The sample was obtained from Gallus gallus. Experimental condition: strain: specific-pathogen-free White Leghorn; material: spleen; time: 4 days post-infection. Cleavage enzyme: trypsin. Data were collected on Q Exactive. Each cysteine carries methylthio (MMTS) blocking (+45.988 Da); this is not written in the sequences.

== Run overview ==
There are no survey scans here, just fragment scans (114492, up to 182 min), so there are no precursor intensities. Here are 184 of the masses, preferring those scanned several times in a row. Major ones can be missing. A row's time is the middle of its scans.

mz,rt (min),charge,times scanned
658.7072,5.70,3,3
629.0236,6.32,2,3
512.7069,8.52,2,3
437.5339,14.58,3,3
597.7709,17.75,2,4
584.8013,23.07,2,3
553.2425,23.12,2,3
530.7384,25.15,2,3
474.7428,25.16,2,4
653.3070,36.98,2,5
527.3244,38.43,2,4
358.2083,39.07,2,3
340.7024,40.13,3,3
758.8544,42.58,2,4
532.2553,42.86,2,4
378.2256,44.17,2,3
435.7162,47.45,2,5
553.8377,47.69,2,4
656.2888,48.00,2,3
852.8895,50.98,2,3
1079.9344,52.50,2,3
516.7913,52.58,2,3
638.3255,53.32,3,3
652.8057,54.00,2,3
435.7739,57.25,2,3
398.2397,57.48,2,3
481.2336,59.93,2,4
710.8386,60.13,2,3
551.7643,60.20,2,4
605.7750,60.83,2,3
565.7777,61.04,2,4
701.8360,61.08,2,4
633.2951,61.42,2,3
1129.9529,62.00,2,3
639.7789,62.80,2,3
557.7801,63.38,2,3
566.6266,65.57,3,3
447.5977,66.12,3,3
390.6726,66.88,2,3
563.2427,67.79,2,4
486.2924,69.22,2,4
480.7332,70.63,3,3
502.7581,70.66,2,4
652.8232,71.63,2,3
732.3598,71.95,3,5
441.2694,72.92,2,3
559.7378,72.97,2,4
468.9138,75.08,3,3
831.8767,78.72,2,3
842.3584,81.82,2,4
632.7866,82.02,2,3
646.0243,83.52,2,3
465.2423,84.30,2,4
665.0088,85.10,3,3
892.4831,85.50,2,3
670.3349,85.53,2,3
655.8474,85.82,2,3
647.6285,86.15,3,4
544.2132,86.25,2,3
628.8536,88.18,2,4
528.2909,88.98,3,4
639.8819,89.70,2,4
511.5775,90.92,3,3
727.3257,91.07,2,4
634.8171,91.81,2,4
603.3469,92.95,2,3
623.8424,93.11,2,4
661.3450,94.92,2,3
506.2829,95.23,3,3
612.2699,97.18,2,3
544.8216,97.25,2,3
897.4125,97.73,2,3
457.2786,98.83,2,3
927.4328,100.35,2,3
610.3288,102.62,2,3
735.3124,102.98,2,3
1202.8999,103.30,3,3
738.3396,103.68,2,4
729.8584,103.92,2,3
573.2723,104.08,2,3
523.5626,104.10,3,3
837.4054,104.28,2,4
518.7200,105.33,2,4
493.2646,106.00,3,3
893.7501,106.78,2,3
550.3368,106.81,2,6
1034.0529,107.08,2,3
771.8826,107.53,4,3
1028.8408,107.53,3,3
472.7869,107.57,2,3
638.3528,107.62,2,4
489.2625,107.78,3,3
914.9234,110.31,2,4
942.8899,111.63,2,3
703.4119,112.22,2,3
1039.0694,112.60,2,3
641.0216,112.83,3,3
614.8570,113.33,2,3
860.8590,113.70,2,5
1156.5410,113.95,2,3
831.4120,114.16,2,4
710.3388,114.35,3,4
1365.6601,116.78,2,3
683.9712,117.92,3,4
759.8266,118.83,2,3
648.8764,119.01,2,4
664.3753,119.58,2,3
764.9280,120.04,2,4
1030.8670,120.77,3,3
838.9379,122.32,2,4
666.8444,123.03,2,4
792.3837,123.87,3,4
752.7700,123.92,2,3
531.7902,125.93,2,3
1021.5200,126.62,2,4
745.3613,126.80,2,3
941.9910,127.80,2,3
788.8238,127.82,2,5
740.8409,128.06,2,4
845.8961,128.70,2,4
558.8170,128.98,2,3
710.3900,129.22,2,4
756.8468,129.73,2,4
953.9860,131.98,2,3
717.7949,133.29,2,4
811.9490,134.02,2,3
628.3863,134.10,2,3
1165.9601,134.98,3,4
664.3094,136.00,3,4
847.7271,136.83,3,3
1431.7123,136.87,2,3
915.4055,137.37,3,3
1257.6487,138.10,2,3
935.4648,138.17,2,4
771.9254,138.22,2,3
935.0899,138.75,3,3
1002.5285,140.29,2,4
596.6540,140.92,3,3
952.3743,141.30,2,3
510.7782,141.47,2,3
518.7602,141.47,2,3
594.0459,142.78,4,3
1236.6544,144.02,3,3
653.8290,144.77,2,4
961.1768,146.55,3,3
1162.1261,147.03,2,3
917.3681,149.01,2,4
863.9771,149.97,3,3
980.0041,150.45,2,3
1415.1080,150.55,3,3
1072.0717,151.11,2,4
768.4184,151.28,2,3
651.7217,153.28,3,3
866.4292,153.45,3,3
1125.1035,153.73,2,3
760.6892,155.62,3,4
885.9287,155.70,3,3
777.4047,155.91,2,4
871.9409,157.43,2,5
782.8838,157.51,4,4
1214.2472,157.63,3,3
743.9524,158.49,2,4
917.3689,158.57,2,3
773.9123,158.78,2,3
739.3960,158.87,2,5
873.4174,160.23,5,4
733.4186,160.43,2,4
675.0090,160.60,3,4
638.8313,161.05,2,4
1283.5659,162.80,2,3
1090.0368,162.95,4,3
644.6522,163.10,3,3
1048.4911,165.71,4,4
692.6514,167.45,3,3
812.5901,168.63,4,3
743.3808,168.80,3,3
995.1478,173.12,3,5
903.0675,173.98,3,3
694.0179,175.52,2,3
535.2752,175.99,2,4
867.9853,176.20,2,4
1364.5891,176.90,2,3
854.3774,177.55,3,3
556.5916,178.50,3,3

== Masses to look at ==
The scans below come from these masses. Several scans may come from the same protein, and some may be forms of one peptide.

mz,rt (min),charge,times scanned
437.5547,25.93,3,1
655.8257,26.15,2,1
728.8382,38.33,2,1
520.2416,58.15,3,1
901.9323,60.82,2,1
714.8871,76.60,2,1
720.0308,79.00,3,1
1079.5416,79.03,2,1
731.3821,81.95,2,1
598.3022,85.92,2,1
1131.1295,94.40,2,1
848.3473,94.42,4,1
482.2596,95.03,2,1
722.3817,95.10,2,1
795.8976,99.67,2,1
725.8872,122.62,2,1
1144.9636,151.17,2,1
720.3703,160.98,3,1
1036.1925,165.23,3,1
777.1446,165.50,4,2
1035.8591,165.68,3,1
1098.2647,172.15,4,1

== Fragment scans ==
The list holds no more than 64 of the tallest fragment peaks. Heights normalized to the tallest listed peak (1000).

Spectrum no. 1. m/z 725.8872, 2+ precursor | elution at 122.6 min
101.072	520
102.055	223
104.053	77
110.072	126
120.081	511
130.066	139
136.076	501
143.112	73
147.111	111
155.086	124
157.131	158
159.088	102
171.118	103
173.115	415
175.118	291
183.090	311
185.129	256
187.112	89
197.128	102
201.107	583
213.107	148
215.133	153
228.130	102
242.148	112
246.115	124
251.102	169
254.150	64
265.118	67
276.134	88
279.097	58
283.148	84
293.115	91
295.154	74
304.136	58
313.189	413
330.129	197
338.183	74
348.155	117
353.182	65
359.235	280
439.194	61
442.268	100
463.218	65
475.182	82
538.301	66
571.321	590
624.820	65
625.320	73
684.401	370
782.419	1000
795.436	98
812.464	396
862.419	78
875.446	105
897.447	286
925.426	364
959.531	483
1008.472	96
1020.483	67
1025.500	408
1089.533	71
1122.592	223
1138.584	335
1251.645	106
Rank 1: LAQLQDPFSLYR 99%
Source protein: Succinate dehydrogenase [ubiquinone] iron-sulfur subunit, mitochondrial (SDHB, Q9YHT2)
Fragment assignments: y1+ = 175.118 | y2+ = 338.183 | y4+ = 538.301 | y6+ = 782.419 | y7+ = 897.447 | y8+ = 1025.500 | y9+ = 1138.584 | b2+ = 185.129 | b3+ = 313.189 | y8-NH3+ = 1008.472 | y10-H2O++ = 624.820 | y10-NH3++ = 625.320 | a2+ = 157.131 | imm Q = 101.072 | imm F = 120.081 | imm Y = 136.076
Likely also present: EAEYFQLPDLAR, charge 2, m/z 726.36; its peaks: b3+ = 330.129 | y5+ = 571.321 | y6+ = 684.401 | y7+ = 812.464 | y8+ = 959.531 | y9+ = 1122.592 | y10+ = 1251.645

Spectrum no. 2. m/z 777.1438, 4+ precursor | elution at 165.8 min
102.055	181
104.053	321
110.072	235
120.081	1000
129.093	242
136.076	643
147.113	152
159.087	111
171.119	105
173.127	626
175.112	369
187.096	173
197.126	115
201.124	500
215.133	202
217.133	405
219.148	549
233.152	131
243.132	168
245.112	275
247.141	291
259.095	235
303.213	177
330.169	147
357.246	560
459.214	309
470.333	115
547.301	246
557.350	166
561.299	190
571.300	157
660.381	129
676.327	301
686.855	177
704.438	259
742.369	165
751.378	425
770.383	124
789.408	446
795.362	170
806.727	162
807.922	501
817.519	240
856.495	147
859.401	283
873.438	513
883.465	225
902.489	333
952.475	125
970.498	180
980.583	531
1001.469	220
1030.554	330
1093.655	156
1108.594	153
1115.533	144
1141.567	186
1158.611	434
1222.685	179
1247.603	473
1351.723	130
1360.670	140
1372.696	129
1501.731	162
Rank 1: VFLESHGISYNIMIEDVQQLLDEEKR 99%
Source protein: Carboxypeptidase A5 (CPA5, A0A8V0XYL1)
Fragment assignments: y2+ = 303.213 | y4+ = 561.299 | y5+ = 676.327 | y6+ = 789.408 | y7+ = 902.489 | y8+ = 1030.554 | y9+ = 1158.611 | y11+ = 1372.696 | y11++ = 686.855 | y12+ = 1501.731 | y12++ = 751.378 | y13++ = 807.922 | y14++ = 873.438 | b2+ = 247.141 | b7+ = 770.383 | b8+ = 883.465 | b9+ = 970.498 | b11+ = 1247.603 | b12+ = 1360.670 | y9-NH3++ = 571.300 | y12-H2O++ = 742.369 | b9-H2O+ = 952.475 | a2+ = 219.148 | IS-CO internal = 173.127 | IS internal = 201.124 | LE internal = 243.132 | imm E = 102.055 | imm M = 104.053 | imm H = 110.072 | imm F = 120.081 | imm Y = 136.076

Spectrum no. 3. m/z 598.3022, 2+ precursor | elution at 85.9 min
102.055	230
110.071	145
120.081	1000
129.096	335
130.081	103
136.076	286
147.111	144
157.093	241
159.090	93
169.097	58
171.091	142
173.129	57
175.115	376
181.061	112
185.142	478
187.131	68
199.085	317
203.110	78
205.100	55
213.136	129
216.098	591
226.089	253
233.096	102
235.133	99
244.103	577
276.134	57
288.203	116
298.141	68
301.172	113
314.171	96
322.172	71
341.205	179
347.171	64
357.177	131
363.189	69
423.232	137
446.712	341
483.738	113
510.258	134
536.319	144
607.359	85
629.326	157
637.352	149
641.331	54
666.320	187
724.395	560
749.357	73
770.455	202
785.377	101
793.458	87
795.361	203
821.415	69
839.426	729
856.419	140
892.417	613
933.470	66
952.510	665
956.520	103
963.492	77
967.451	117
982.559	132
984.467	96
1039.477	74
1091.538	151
Rank 1: NELDSTLTFR 98%
Source protein: Succinate dehydrogenase [ubiquinone] iron-sulfur subunit, mitochondrial (SDHB, Q9YHT2)
Fragment assignments: y3+ = 423.232 | y4+ = 536.319 | y6+ = 724.395 | y7+ = 839.426 | y8+ = 952.510 | b3+ = 357.177 | y7-H2O+ = 821.415 | a2+ = 216.098 | imm E = 102.055 | imm F = 120.081
Likely also present: LVQAFQFTDK, charge 2, m/z 598.82; its peaks: y1+ = 147.111 | y3+ = 363.189 | y4+ = 510.258 | y6+ = 785.377 | y7+ = 856.419

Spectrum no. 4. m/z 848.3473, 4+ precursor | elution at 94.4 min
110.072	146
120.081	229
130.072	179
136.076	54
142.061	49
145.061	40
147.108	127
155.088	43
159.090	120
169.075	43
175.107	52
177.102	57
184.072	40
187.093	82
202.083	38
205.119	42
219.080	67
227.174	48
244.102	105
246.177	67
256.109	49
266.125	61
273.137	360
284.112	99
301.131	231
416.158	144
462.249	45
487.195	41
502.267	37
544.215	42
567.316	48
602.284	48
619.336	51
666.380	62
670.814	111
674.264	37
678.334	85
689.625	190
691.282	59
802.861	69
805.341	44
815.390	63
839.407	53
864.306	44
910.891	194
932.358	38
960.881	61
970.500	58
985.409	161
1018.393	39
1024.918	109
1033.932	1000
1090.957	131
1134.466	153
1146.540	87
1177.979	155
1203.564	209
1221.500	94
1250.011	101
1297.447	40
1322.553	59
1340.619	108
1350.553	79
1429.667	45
Rank 1: NWDAGFGGSGSSSNPCSETYHGPYAHSESEVK 99%
Source protein: Carboxypeptidase A5 (CPA5, A0A8V0XYL1)
Fragment assignments: y2+ = 246.177 | y4+ = 462.249 | y6+ = 678.334 | y7+ = 815.390 | y10+ = 1146.540 | y11+ = 1203.564 | y11++ = 602.284 | y12+ = 1340.619 | y12++ = 670.814 | y14++ = 802.861 | y17++ = 985.409 | y18++ = 1033.932 | y18+++ = 689.625 | y19++ = 1090.957 | y20++ = 1134.466 | y21++ = 1177.979 | y22++ = 1221.500 | y23++ = 1250.011 | y26++ = 1350.553 | b2+ = 301.131 | b3+ = 416.158 | b4+ = 487.195 | b5+ = 544.215 | b6+ = 691.282 | y18-H2O++ = 1024.918 | b6-NH3+ = 674.264 | b10-NH3+ = 932.358 | b11-H2O+ = 1018.393 | a2+ = 273.137 | GS internal = 145.061 | SN-H2O internal = 184.072 | SN internal = 202.083 | imm H = 110.072 | imm F = 120.081 | imm Y = 136.076 | imm W = 159.090

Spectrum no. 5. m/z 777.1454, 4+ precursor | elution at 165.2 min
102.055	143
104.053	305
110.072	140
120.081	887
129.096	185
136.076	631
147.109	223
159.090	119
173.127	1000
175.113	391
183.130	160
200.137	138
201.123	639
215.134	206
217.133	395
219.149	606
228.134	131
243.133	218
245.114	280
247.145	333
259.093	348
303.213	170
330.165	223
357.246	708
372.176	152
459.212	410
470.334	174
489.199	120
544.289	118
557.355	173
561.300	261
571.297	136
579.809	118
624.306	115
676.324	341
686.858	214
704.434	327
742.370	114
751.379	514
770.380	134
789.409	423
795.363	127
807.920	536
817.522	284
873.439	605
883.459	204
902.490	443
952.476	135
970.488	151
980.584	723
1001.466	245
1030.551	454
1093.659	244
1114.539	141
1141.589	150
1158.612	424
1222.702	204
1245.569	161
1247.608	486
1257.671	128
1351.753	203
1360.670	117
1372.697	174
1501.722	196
The same precursor as scan 2. The peaks in common include scan 2's y8+, y9+, y11+, y11++, y12+, y12++, y13++ and y14++.
Rank 1: VFLESHGISYNIMIEDVQQLLDEEKR 99%
Source protein: Carboxypeptidase A5 (CPA5, A0A8V0XYL1)
Fragment assignments: y2+ = 303.213 | y4+ = 561.300 | y5+ = 676.324 | y6+ = 789.409 | y7+ = 902.490 | y8+ = 1030.551 | y9+ = 1158.612 | y9++ = 579.809 | y10+ = 1257.671 | y11+ = 1372.697 | y11++ = 686.858 | y12+ = 1501.722 | y12++ = 751.379 | y13++ = 807.920 | y14++ = 873.439 | b2+ = 247.145 | b7+ = 770.380 | b8+ = 883.459 | b9+ = 970.488 | b11+ = 1247.608 | b11++ = 624.306 | b12+ = 1360.670 | y9-NH3+ = 1141.589 | y9-NH3++ = 571.297 | y12-H2O++ = 742.370 | b9-H2O+ = 952.476 | a2+ = 219.149 | NI-CO internal = 200.137 | NI internal = 228.134 | LE internal = 243.133 | EE internal = 259.093 | MIED internal = 489.199 | imm E = 102.055 | imm M = 104.053 | imm H = 110.072 | imm F = 120.081 | imm Y = 136.076
Likely also present: SLEEIYLFSLPIK, charge 2, m/z 776.44; its peaks: b2+ = 201.123 | b3+ = 330.165 | y4+ = 470.334 | y6+ = 704.434 | y7+ = 817.522 | y8+ = 980.584 | y9+ = 1093.659 | y10+ = 1222.702 | y11+ = 1351.753

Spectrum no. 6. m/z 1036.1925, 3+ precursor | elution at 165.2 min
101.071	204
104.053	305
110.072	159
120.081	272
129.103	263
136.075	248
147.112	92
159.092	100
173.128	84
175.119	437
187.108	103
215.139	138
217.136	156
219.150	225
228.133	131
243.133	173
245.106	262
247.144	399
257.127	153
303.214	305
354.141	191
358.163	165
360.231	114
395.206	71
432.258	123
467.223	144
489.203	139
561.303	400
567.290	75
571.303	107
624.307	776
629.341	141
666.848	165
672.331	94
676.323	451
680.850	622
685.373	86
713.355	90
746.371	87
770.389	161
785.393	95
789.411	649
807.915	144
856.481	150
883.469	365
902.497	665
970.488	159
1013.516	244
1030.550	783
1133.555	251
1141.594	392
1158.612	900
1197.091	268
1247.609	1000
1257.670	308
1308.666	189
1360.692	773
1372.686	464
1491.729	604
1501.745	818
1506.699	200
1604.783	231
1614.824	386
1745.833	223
Rank 1: VFLESHGISYNIMIEDVQQLLDEEKR as its M+1 isotope 99%
Source protein: Carboxypeptidase A5 (CPA5, A0A8V0XYL1)
Fragment assignments: y1+ = 175.119 | y2+ = 303.214 | y3+ = 432.258 | y4+ = 561.303 | y5+ = 676.323 | y6+ = 789.411 | y6++ = 395.206 | y7+ = 902.497 | y8+ = 1030.550 | y9+ = 1158.612 | y10+ = 1257.670 | y10++ = 629.341 | y11+ = 1372.686 | y12+ = 1501.745 | y13+ = 1614.824 | y13++ = 807.915 | y20++ = 1197.091 | b2+ = 247.144 | b3+ = 360.231 | b6+ = 713.355 | b7+ = 770.389 | b8+ = 883.469 | b9+ = 970.488 | b10+ = 1133.555 | b10++ = 567.290 | b11+ = 1247.609 | b11++ = 624.307 | b12+ = 1360.692 | b12++ = 680.850 | b13+ = 1491.729 | b13++ = 746.371 | b14+ = 1604.783 | y8-NH3+ = 1013.516 | y9-NH3+ = 1141.594 | y9-NH3++ = 571.303 | b12-NH3++ = 672.331 | a2+ = 219.150 | LE-CO internal = 215.139 | NI internal = 228.133 | LE internal = 243.133 | ESH internal = 354.141 | IED internal = 358.163 | LESH internal = 467.223 | MIED internal = 489.203 | imm Q = 101.071 | imm M = 104.053 | imm H = 110.072 | imm F = 120.081 | imm Y = 136.075

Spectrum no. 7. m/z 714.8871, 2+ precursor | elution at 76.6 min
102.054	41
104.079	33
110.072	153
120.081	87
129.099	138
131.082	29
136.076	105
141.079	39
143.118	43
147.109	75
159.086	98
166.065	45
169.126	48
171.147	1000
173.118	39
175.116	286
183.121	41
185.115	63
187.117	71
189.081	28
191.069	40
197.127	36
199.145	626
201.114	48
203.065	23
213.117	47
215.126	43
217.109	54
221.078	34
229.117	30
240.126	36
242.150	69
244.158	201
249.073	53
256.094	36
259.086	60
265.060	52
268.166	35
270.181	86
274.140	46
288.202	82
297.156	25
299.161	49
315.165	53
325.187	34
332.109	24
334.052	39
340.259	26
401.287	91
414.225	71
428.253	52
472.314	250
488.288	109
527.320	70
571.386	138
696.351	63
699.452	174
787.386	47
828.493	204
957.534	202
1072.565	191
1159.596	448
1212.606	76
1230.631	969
Rank 1: VVASDEEQVALLR 99%
Source protein: Carboxypeptidase A5 (CPA5, A0A8V0XYL1)
Fragment assignments: y1+ = 175.116 | y2+ = 288.202 | y3+ = 401.287 | y5+ = 571.386 | y6+ = 699.452 | y7+ = 828.493 | y8+ = 957.534 | y9+ = 1072.565 | y10+ = 1159.596 | y11+ = 1230.631 | b2+ = 199.145 | b3+ = 270.181 | y11-H2O+ = 1212.606 | a2+ = 171.147 | SD internal = 203.065 | SDE internal = 332.109 | imm E = 102.054

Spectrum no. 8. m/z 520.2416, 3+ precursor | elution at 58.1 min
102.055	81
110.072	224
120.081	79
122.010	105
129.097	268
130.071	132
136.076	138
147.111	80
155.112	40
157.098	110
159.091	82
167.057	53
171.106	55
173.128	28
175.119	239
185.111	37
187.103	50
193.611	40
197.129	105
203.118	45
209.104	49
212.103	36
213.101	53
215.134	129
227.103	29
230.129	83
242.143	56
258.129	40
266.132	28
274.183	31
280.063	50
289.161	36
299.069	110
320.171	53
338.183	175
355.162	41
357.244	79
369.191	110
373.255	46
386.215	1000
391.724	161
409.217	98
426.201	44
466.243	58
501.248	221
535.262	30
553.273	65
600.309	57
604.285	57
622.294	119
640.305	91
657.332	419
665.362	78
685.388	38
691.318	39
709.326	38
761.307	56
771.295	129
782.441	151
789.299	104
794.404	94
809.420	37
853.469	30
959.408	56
Rank 1: SIHAGSSCIGVDPNR 99%
Source protein: Carboxypeptidase A5 (CPA5, A0A8V0XYL1)
Fragment assignments: y1+ = 175.119 | y2+ = 289.161 | y3+ = 386.215 | y3++ = 193.611 | y5+ = 600.309 | y6+ = 657.332 | b3+ = 338.183 | b4+ = 409.217 | b5+ = 466.243 | b6+ = 553.273 | b7+ = 640.305 | b8+ = 789.299 | b10+ = 959.408 | y3-NH3+ = 369.191 | b3-H2O+ = 320.171 | b6-H2O+ = 535.262 | b7-H2O+ = 622.294 | b8-H2O+ = 771.295 | a2+ = 173.128 | a8+ = 761.307 | GV internal = 157.098 | HA internal = 209.104 | PN internal = 212.103 | VDPN internal = 426.201 | imm H = 110.072

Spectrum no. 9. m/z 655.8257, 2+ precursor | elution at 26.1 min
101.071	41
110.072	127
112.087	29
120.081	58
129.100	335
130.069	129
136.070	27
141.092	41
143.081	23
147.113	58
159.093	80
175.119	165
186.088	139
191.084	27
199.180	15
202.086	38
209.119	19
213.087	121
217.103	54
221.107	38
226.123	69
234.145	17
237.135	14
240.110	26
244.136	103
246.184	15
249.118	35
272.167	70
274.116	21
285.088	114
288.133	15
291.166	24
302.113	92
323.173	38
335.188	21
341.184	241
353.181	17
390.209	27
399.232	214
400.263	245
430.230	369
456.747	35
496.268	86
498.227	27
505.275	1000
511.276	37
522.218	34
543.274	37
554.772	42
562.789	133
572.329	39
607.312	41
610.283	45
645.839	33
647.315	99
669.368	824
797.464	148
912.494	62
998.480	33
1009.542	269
Rank 1: WDPDKPGDKPR 99%
Source protein: Succinate dehydrogenase [ubiquinone] iron-sulfur subunit, mitochondrial (SDHB, Q9YHT2)
Fragment assignments: y1+ = 175.119 | y3+ = 400.263 | y6+ = 669.368 | y6++ = 335.188 | y7+ = 797.464 | y7++ = 399.232 | y8+ = 912.494 | y8++ = 456.747 | y9+ = 1009.542 | y9++ = 505.275 | y10++ = 562.789 | b2+ = 302.113 | y9-H2O++ = 496.268 | a2+ = 274.116 | precursor-NH3++ = 647.315 | DP internal = 213.087 | PDK internal = 341.184 | PDKPGD internal = 610.283 | imm R-NH3 = 112.087 | imm W = 159.093

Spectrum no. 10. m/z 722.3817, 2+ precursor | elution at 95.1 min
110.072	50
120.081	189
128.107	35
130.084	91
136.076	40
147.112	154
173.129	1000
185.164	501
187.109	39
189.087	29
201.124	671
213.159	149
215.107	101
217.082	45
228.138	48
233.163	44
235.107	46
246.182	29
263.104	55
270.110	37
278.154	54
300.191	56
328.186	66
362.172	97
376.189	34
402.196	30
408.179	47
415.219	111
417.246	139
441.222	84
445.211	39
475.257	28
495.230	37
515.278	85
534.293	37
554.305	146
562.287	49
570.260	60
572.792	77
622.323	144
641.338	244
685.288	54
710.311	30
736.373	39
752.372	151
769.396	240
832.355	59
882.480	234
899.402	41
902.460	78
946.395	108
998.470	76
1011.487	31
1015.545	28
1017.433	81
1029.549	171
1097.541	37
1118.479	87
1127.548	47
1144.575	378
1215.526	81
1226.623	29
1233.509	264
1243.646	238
Rank 1: SIVDFIQSHGNVK 99%
Source protein: Carboxypeptidase A5 (CPA5, A0A8V0XYL1)
Fragment assignments: y1+ = 147.112 | y2+ = 246.182 | y4+ = 417.246 | y5+ = 554.305 | y6+ = 641.338 | y7+ = 769.396 | y8+ = 882.480 | y9+ = 1029.549 | y9++ = 515.278 | y10+ = 1144.575 | y10++ = 572.792 | y11+ = 1243.646 | y11++ = 622.323 | b2+ = 201.124 | b3+ = 300.191 | b4+ = 415.219 | b5+ = 562.287 | y1-NH3+ = 130.084 | y7-NH3+ = 752.372 | y10-NH3+ = 1127.548 | y11-NH3+ = 1226.623 | a2+ = 173.129 | a5+ = 534.293 | DF-CO internal = 235.107 | DF internal = 263.104 | VDF internal = 362.172 | DFI internal = 376.189 | IVDF internal = 475.257 | imm H = 110.072 | imm F = 120.081
Likely also present: LVDTANFDEYMK, charge 2, m/z 723.33; its peaks: b2+ = 213.159 | y2+ = 278.154 | b3+ = 328.186 | y4+ = 570.260 | y5+ = 685.288 | y6+ = 832.355 | y7+ = 946.395 | y8+ = 1017.433 | y9+ = 1118.479 | y10+ = 1233.509

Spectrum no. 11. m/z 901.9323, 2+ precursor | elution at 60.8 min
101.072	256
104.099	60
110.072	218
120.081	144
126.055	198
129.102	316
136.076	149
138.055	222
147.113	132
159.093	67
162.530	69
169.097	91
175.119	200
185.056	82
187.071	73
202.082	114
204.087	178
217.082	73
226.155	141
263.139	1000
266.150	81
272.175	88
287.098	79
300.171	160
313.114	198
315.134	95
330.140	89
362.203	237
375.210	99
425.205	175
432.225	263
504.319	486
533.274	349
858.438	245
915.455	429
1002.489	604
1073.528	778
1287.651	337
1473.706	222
Rank 1: SNQGETLASGPVETGPMK 99%
Source protein: Serine/threonine-protein kinase TOR (MTOR, F1NUX4)
Fragment assignments: y1+ = 147.113 | y3+ = 375.210 | y4+ = 432.225 | y5+ = 533.274 | y8+ = 858.438 | y9+ = 915.455 | y10+ = 1002.489 | y11+ = 1073.528 | y13+ = 1287.651 | y15+ = 1473.706 | b2+ = 202.082 | b3+ = 330.140 | y1-H2O+ = 129.102 | b2-NH3+ = 185.056 | b3-NH3+ = 313.114 | GE internal = 187.071 | imm Q = 101.072

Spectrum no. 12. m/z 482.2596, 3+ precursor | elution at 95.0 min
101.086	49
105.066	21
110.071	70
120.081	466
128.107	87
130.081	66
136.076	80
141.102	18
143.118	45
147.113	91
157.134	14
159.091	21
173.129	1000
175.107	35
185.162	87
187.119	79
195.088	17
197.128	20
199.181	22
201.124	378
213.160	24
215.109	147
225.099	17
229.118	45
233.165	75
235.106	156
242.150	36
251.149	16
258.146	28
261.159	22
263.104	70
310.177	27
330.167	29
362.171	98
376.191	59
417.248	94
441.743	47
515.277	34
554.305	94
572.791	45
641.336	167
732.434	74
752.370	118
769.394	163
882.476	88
Rank 1: SIVDFIQSHGNVK as its M+1 isotope 99%
Source protein: Carboxypeptidase A5 (CPA5, A0A8V0XYL1)
Fragment assignments: y1+ = 147.113 | y4+ = 417.248 | y5+ = 554.305 | y6+ = 641.336 | y7+ = 769.394 | y8+ = 882.476 | y8++ = 441.743 | y9++ = 515.277 | y10++ = 572.791 | b2+ = 201.124 | y7-NH3+ = 752.370 | a2+ = 173.129 | HG internal = 195.088 | IV internal = 213.160 | SH internal = 225.099 | FI-CO internal = 233.165 | DF-CO internal = 235.106 | IQ internal = 242.150 | FI internal = 261.159 | DF internal = 263.104 | VDF internal = 362.171 | imm H = 110.071 | imm F = 120.081

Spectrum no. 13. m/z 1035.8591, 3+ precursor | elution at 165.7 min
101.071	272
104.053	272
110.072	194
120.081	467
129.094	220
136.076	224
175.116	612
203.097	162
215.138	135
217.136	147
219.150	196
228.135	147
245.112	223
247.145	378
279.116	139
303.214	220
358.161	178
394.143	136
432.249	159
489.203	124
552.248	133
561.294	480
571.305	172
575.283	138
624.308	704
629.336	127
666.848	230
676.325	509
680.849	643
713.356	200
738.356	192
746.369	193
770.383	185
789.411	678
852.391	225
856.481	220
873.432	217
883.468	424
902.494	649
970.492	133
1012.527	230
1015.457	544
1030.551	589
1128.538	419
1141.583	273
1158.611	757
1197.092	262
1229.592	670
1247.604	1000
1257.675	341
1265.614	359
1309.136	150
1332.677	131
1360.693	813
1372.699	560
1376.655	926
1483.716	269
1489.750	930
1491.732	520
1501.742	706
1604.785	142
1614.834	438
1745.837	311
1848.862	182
The same neutral mass as scan 5, in a different charge state and at about the same time. Shared peaks include that scan's y6+, y7+, y8+, y9+, y10+, y11+, y12+ and y14++.
Rank 1: VFLESHGISYNIMIEDVQQLLDEEKR 99%
Source protein: Carboxypeptidase A5 (CPA5, A0A8V0XYL1)
Fragment assignments: y1+ = 175.116 | y2+ = 303.214 | y3+ = 432.249 | y4+ = 561.294 | y5+ = 676.325 | y6+ = 789.411 | y7+ = 902.494 | y8+ = 1030.551 | y9+ = 1158.611 | y10+ = 1257.675 | y10++ = 629.336 | y11+ = 1372.699 | y12+ = 1501.742 | y13+ = 1614.834 | y14++ = 873.432 | y20++ = 1197.092 | y21++ = 1265.614 | y22++ = 1309.136 | b2+ = 247.145 | b6+ = 713.356 | b7+ = 770.383 | b8+ = 883.468 | b9+ = 970.492 | b11+ = 1247.604 | b11++ = 624.308 | b12+ = 1360.693 | b12++ = 680.849 | b13+ = 1491.732 | b13++ = 746.369 | b14+ = 1604.785 | b16+ = 1848.862 | y8-H2O+ = 1012.527 | y9-NH3+ = 1141.583 | y9-NH3++ = 571.305 | y12-H2O+ = 1483.716 | b11-H2O+ = 1229.592 | a2+ = 219.150 | NI internal = 228.135 | IED internal = 358.161 | MIED internal = 489.203 | imm Q = 101.071 | imm M = 104.053 | imm H = 110.072 | imm F = 120.081 | imm Y = 136.076
Likely also present: FMDSVIFTLYNYASNQR, charge 2, m/z 1034.99; its peaks: b2+ = 279.116 | b3+ = 394.143 | y6+ = 738.356 | y7+ = 852.391 | y8+ = 1015.457 | y9+ = 1128.538 | y11+ = 1376.655

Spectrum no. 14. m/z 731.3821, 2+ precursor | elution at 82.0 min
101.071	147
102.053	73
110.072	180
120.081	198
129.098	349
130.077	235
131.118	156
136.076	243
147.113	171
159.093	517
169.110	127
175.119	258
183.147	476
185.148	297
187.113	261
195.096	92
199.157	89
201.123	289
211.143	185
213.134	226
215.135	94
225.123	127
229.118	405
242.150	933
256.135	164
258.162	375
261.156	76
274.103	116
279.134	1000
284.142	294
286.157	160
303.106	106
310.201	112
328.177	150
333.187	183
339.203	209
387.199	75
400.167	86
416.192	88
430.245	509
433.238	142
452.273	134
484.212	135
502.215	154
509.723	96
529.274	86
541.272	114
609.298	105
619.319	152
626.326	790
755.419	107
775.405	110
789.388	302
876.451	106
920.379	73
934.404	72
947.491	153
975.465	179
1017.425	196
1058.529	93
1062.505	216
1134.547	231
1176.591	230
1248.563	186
Rank 1: WVTQATGVWTANK 90%
Source protein: Carboxypeptidase A5 (CPA5, A0A8V0XYL1)
Fragment assignments: y1+ = 147.113 | y2+ = 261.156 | y4+ = 433.238 | y5+ = 619.319 | y7+ = 775.405 | y8+ = 876.451 | y9+ = 947.491 | y11+ = 1176.591 | b2+ = 286.157 | b3+ = 387.199 | y10-NH3+ = 1058.529 | y10-H2O++ = 529.274 | a2+ = 258.162 | imm Q = 101.071 | imm W = 159.093

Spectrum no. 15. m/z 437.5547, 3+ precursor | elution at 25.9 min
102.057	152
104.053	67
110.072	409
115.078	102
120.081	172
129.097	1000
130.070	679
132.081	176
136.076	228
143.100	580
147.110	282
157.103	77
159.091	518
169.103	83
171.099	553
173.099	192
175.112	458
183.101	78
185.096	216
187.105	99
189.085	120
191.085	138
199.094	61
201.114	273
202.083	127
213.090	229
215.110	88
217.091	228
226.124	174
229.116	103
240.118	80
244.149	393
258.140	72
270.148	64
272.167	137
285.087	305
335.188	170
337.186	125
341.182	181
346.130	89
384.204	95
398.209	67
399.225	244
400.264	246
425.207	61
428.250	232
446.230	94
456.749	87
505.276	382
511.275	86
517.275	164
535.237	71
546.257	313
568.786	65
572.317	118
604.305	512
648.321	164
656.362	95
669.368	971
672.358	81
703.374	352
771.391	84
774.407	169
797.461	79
The same neutral mass as scan 9, at another charge and at about the same time. The peaks in common include that scan's y3+, y6+, y6++, y7+, y8++ and y9++.
Rank 1: WDPDKPGDKPR 99%
Source protein: Succinate dehydrogenase [ubiquinone] iron-sulfur subunit, mitochondrial (SDHB, Q9YHT2)
Fragment assignments: y3+ = 400.264 | y5+ = 572.317 | y6+ = 669.368 | y6++ = 335.188 | y7+ = 797.461 | y8++ = 456.749 | y9++ = 505.276 | y9+++ = 337.186 | imm W = 159.091

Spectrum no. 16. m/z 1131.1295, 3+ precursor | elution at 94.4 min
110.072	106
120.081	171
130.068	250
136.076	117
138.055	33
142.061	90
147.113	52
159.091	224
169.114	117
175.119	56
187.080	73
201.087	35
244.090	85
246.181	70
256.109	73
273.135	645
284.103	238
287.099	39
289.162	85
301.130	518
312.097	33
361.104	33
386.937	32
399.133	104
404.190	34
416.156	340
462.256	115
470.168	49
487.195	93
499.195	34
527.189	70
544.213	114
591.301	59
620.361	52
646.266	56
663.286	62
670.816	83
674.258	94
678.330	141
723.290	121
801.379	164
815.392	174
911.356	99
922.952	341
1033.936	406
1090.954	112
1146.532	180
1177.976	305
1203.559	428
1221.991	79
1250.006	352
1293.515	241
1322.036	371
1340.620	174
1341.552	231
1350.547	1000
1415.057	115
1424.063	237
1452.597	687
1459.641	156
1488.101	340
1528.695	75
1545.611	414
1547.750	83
Rank 1: NWDAGFGGSGSSSNPCSETYHGPYAHSESEVK as its M+1 isotope 99%
Source protein: Carboxypeptidase A5 (CPA5, A0A8V0XYL1)
Fragment assignments: y1+ = 147.113 | y2+ = 246.181 | y4+ = 462.256 | y5+ = 591.301 | y6+ = 678.330 | y7+ = 815.392 | y10+ = 1146.532 | y11+ = 1203.559 | y12+ = 1340.620 | y12++ = 670.816 | y18++ = 1033.936 | y19++ = 1090.954 | y21++ = 1177.976 | y23++ = 1250.006 | y24++ = 1293.515 | y25++ = 1322.036 | y26++ = 1350.547 | y27++ = 1424.063 | y28++ = 1452.597 | y29++ = 1488.101 | y30++ = 1545.611 | b2+ = 301.130 | b3+ = 416.156 | b4+ = 487.195 | b5+ = 544.213 | y26-H2O++ = 1341.552 | y27-H2O++ = 1415.057 | b2-NH3+ = 284.103 | b3-NH3+ = 399.133 | b4-NH3+ = 470.168 | b5-NH3+ = 527.189 | b6-NH3+ = 674.258 | a2+ = 273.135 | imm H = 110.072 | imm F = 120.081 | imm Y = 136.076 | imm W = 159.091

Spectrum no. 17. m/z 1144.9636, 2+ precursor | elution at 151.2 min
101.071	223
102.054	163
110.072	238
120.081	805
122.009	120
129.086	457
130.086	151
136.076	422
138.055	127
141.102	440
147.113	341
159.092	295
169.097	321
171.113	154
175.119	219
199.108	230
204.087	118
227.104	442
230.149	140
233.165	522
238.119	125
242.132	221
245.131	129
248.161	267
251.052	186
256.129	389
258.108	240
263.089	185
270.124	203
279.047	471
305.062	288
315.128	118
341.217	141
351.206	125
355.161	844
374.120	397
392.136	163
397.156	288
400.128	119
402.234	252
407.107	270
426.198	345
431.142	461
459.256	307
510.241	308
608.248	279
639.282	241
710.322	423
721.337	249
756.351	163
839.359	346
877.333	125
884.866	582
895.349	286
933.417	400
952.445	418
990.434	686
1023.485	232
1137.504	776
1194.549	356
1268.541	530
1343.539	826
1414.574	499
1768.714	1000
Rank 1: none found

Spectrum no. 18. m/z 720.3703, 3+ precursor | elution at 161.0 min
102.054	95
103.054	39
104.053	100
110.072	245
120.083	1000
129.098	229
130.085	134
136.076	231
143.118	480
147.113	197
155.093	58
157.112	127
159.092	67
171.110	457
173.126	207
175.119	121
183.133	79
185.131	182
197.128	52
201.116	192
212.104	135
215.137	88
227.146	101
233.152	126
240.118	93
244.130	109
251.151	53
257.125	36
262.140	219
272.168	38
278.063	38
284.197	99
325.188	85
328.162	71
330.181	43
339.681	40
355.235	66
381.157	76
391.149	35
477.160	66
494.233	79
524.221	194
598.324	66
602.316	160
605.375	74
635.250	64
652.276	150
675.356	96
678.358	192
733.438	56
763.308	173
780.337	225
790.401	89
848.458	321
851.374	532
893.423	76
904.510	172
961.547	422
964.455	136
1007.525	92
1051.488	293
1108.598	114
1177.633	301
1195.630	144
Rank 1: AVLALHQDLFSLAQQCIDK 99%
Source protein: Serine/threonine-protein kinase TOR (MTOR, F1NUX4)
Fragment assignments: y1+ = 147.113 | y2+ = 262.140 | y4+ = 524.221 | y5+ = 652.276 | y6+ = 780.337 | y7+ = 851.374 | y8+ = 964.455 | y9+ = 1051.488 | b2+ = 171.110 | b3+ = 284.197 | b4+ = 355.235 | b6+ = 605.375 | b7+ = 733.438 | b8+ = 848.458 | b9+ = 961.547 | b10+ = 1108.598 | b11+ = 1195.630 | b11++ = 598.324 | y1-NH3+ = 130.085 | y2-H2O+ = 244.130 | y5-NH3+ = 635.250 | y6-NH3+ = 763.308 | b11-H2O+ = 1177.633 | a2+ = 143.118 | LH internal = 251.151 | QQ internal = 257.125 | QC internal = 278.063 | AQQ internal = 328.162 | QCI internal = 391.149 | AQQC internal = 477.160 | LHQD internal = 494.233 | imm H = 110.072 | imm F = 120.083

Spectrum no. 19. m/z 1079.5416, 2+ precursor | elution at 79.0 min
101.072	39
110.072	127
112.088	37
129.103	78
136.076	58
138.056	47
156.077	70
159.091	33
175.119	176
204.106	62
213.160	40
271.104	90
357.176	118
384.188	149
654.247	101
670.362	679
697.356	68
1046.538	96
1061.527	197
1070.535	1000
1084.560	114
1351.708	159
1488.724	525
Rank 1: FSTGGSNRPAVWLDTGIHSR 60%
Source protein: Carboxypeptidase A5 (CPA5, A0A8V0XYL1), if the peptide is right
Fragment assignments: y1+ = 175.119 | y6+ = 670.362 | y9+ = 1084.560 | y12+ = 1351.708 | b14+ = 1488.724 | precursor-H2O++ = 1070.535 | imm H = 110.072 | imm R-NH3 = 112.088 | imm W = 159.091

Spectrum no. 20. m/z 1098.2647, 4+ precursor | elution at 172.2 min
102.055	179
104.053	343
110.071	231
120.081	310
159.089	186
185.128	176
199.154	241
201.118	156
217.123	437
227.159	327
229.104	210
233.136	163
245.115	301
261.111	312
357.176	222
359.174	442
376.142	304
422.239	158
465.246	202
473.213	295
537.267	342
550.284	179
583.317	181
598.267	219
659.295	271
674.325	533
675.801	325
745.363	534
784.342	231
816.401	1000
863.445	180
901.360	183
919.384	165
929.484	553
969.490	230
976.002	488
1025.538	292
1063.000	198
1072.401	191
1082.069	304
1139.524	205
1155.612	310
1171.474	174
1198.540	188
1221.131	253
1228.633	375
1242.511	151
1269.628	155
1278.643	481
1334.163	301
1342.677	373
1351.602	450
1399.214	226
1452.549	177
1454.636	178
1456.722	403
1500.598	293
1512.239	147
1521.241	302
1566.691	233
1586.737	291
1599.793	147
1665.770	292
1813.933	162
Rank 1: LAEDYGHDPTVTSLLDTMDIFFEIVTNPDGYAFTHSSNR as its M+1 isotope 60%
Source protein: Carboxypeptidase A5 (CPA5, A0A8V0XYL1), if the peptide is right
Fragment assignments: y10+ = 1139.524 | y12+ = 1351.602 | y14+ = 1566.691 | y15+ = 1665.770 | b2+ = 185.128 | b8+ = 901.360 | b11+ = 1198.540 | imm E = 102.055 | imm M = 104.053 | imm H = 110.071 | imm F = 120.081

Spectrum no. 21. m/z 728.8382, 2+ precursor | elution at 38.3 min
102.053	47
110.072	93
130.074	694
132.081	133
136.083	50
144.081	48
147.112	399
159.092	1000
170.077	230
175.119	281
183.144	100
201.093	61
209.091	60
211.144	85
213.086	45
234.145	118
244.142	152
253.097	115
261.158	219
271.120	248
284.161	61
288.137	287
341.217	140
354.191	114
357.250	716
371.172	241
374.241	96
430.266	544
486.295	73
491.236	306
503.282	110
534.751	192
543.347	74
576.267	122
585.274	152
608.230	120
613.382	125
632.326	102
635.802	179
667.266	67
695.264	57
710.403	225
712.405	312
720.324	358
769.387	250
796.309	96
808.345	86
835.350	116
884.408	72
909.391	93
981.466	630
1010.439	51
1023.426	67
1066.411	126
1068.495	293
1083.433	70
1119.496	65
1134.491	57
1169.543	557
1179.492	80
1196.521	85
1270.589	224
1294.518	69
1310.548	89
Rank 1: WTTSPDHEELNK 99%
Source protein: Carboxypeptidase A5 (CPA5, A0A8V0XYL1)
Fragment assignments: y1+ = 147.112 | y2+ = 261.158 | y3+ = 374.241 | y4+ = 503.282 | y5+ = 632.326 | y6+ = 769.387 | y7+ = 884.408 | y8+ = 981.466 | y8++ = 491.236 | y9+ = 1068.495 | y9++ = 534.751 | y10+ = 1169.543 | y10++ = 585.274 | y11+ = 1270.589 | y11++ = 635.802 | b2+ = 288.137 | b9+ = 1083.433 | b10+ = 1196.521 | b11+ = 1310.548 | y10-H2O++ = 576.267 | b3-H2O+ = 371.172 | precursor-NH3++ = 720.324 | PD internal = 213.086 | PDHEE internal = 608.230 | imm H = 110.072 | imm W = 159.092

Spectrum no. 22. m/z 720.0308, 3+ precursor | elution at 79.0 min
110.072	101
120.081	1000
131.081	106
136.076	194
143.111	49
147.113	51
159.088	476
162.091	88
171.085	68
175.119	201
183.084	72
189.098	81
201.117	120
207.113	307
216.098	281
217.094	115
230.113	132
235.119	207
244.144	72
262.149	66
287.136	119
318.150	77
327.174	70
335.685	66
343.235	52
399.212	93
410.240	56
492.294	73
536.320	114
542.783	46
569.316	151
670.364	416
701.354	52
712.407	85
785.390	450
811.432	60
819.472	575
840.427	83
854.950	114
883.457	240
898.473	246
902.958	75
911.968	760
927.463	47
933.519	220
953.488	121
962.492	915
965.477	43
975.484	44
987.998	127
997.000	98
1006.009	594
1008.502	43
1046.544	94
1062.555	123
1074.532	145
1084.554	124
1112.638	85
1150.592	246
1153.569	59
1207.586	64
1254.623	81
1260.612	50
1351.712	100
Rank 1: FSTGGSNRPAVWLDTGIHSR 99%
Source protein: Carboxypeptidase A5 (CPA5, A0A8V0XYL1)
Fragment assignments: y1+ = 175.119 | y2+ = 262.149 | y3+ = 399.212 | y5+ = 569.316 | y6+ = 670.364 | y6++ = 335.685 | y7+ = 785.390 | y8+ = 898.473 | y9+ = 1084.554 | y9++ = 542.783 | y12+ = 1351.712 | y14++ = 811.432 | y15++ = 854.950 | y16++ = 883.457 | y17++ = 911.968 | y18++ = 962.492 | y19++ = 1006.009 | b11+ = 1074.532 | b12+ = 1260.612 | y6-NH3++ = 327.174 | y17-H2O++ = 902.958 | y18-H2O++ = 953.488 | y19-H2O++ = 997.000 | b2-H2O+ = 217.094 | a2+ = 207.113 | a11+ = 1046.544 | TGG internal = 216.098 | imm H = 110.072 | imm F = 120.081

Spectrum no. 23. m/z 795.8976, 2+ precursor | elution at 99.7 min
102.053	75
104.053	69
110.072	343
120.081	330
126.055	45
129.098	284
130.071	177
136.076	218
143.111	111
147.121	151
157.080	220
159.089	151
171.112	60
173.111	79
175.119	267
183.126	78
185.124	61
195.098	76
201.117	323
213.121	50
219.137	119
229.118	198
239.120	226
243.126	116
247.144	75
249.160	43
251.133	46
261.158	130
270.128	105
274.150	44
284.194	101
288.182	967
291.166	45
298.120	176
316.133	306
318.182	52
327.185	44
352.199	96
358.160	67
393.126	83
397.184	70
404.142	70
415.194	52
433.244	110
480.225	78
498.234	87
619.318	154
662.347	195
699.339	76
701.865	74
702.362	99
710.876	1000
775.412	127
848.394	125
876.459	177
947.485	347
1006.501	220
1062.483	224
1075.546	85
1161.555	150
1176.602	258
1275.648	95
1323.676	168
Relative to scan 14, this peptide measures about 129.03 Da heavier. The peaks in common include scan 14's y2+, y4+, y5+, y7+, y8+, y9+ and y11+. Shifted by that mass: that scan's b2+ to 415.194 (b3+ here).
Rank 1: EWVTQATGVWTANK 99%
Source protein: Carboxypeptidase A5 (CPA5, A0A8V0XYL1)
Fragment assignments: y2+ = 261.158 | y4+ = 433.244 | y5+ = 619.318 | y7+ = 775.412 | y8+ = 876.459 | y9+ = 947.485 | y10+ = 1075.546 | y11+ = 1176.602 | y12+ = 1275.648 | b2+ = 316.133 | b3+ = 415.194 | b2-H2O+ = 298.120 | b3-H2O+ = 397.184 | b4-H2O+ = 498.234 | a1+ = 102.053 | imm W = 159.089

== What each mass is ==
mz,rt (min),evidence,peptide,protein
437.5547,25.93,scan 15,WDPDKPGDKPR,SDHB
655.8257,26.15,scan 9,WDPDKPGDKPR,SDHB
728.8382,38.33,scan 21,WTTSPDHEELNK,CPA5
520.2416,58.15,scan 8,SIHAGSSCIGVDPNR,CPA5
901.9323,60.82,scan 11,SNQGETLASGPVETGPMK,MTOR
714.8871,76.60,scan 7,VVASDEEQVALLR,CPA5
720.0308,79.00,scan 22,FSTGGSNRPAVWLDTGIHSR,CPA5
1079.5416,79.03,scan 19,FSTGGSNRPAVWLDTGIHSR (uncertain),"CPA5, if the peptide is right"
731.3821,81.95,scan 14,WVTQATGVWTANK,CPA5
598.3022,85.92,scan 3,NELDSTLTFR,SDHB
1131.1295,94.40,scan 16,NWDAGFGGSGSSSNPCSETYHGPYAHSESEVK as its M+1 isotope,CPA5
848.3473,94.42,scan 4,NWDAGFGGSGSSSNPCSETYHGPYAHSESEVK,CPA5
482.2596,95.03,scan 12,SIVDFIQSHGNVK as its M+1 isotope,CPA5
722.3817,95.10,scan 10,SIVDFIQSHGNVK,CPA5
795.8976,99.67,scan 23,EWVTQATGVWTANK,CPA5
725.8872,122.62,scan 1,LAQLQDPFSLYR,SDHB
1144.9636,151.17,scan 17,unknown,-
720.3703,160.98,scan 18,AVLALHQDLFSLAQQCIDK,MTOR
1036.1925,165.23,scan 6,VFLESHGISYNIMIEDVQQLLDEEKR as its M+1 isotope,CPA5
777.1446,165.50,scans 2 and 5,VFLESHGISYNIMIEDVQQLLDEEKR,CPA5
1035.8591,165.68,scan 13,VFLESHGISYNIMIEDVQQLLDEEKR,CPA5
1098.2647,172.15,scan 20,LAEDYGHDPTVTSLLDTMDIFFEIVTNPDGYAFTHSSNR as its M+1 isotope (uncertain),"CPA5, if the peptide is right"

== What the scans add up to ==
- Scans 1, 3, 9 and 15: 3 peptides of Succinate dehydrogenase [ubiquinone] iron-sulfur subunit, mitochondrial (SDHB, Q9YHT2). These scans cover residues 57-67, 91-100 and 241-252 of its 290 residues.
- Scans 2, 4, 5, 6, 7, 8, 10, 12, 13, 14, 16, 21, 22 and 23: 9 peptides of Carboxypeptidase A5 (CPA5, A0A8V0XYL1). These scans cover residues 41-53, 90-115, 175-208, 254-313 and 333-344 of its 432 residues. Scans 19 and 20 may belong here too.
- Scans 11 and 18: 2 peptides of Serine/threonine-protein kinase TOR (MTOR, F1NUX4). These scans cover residues 1225-1242 and 1534-1552 of its 2521 residues.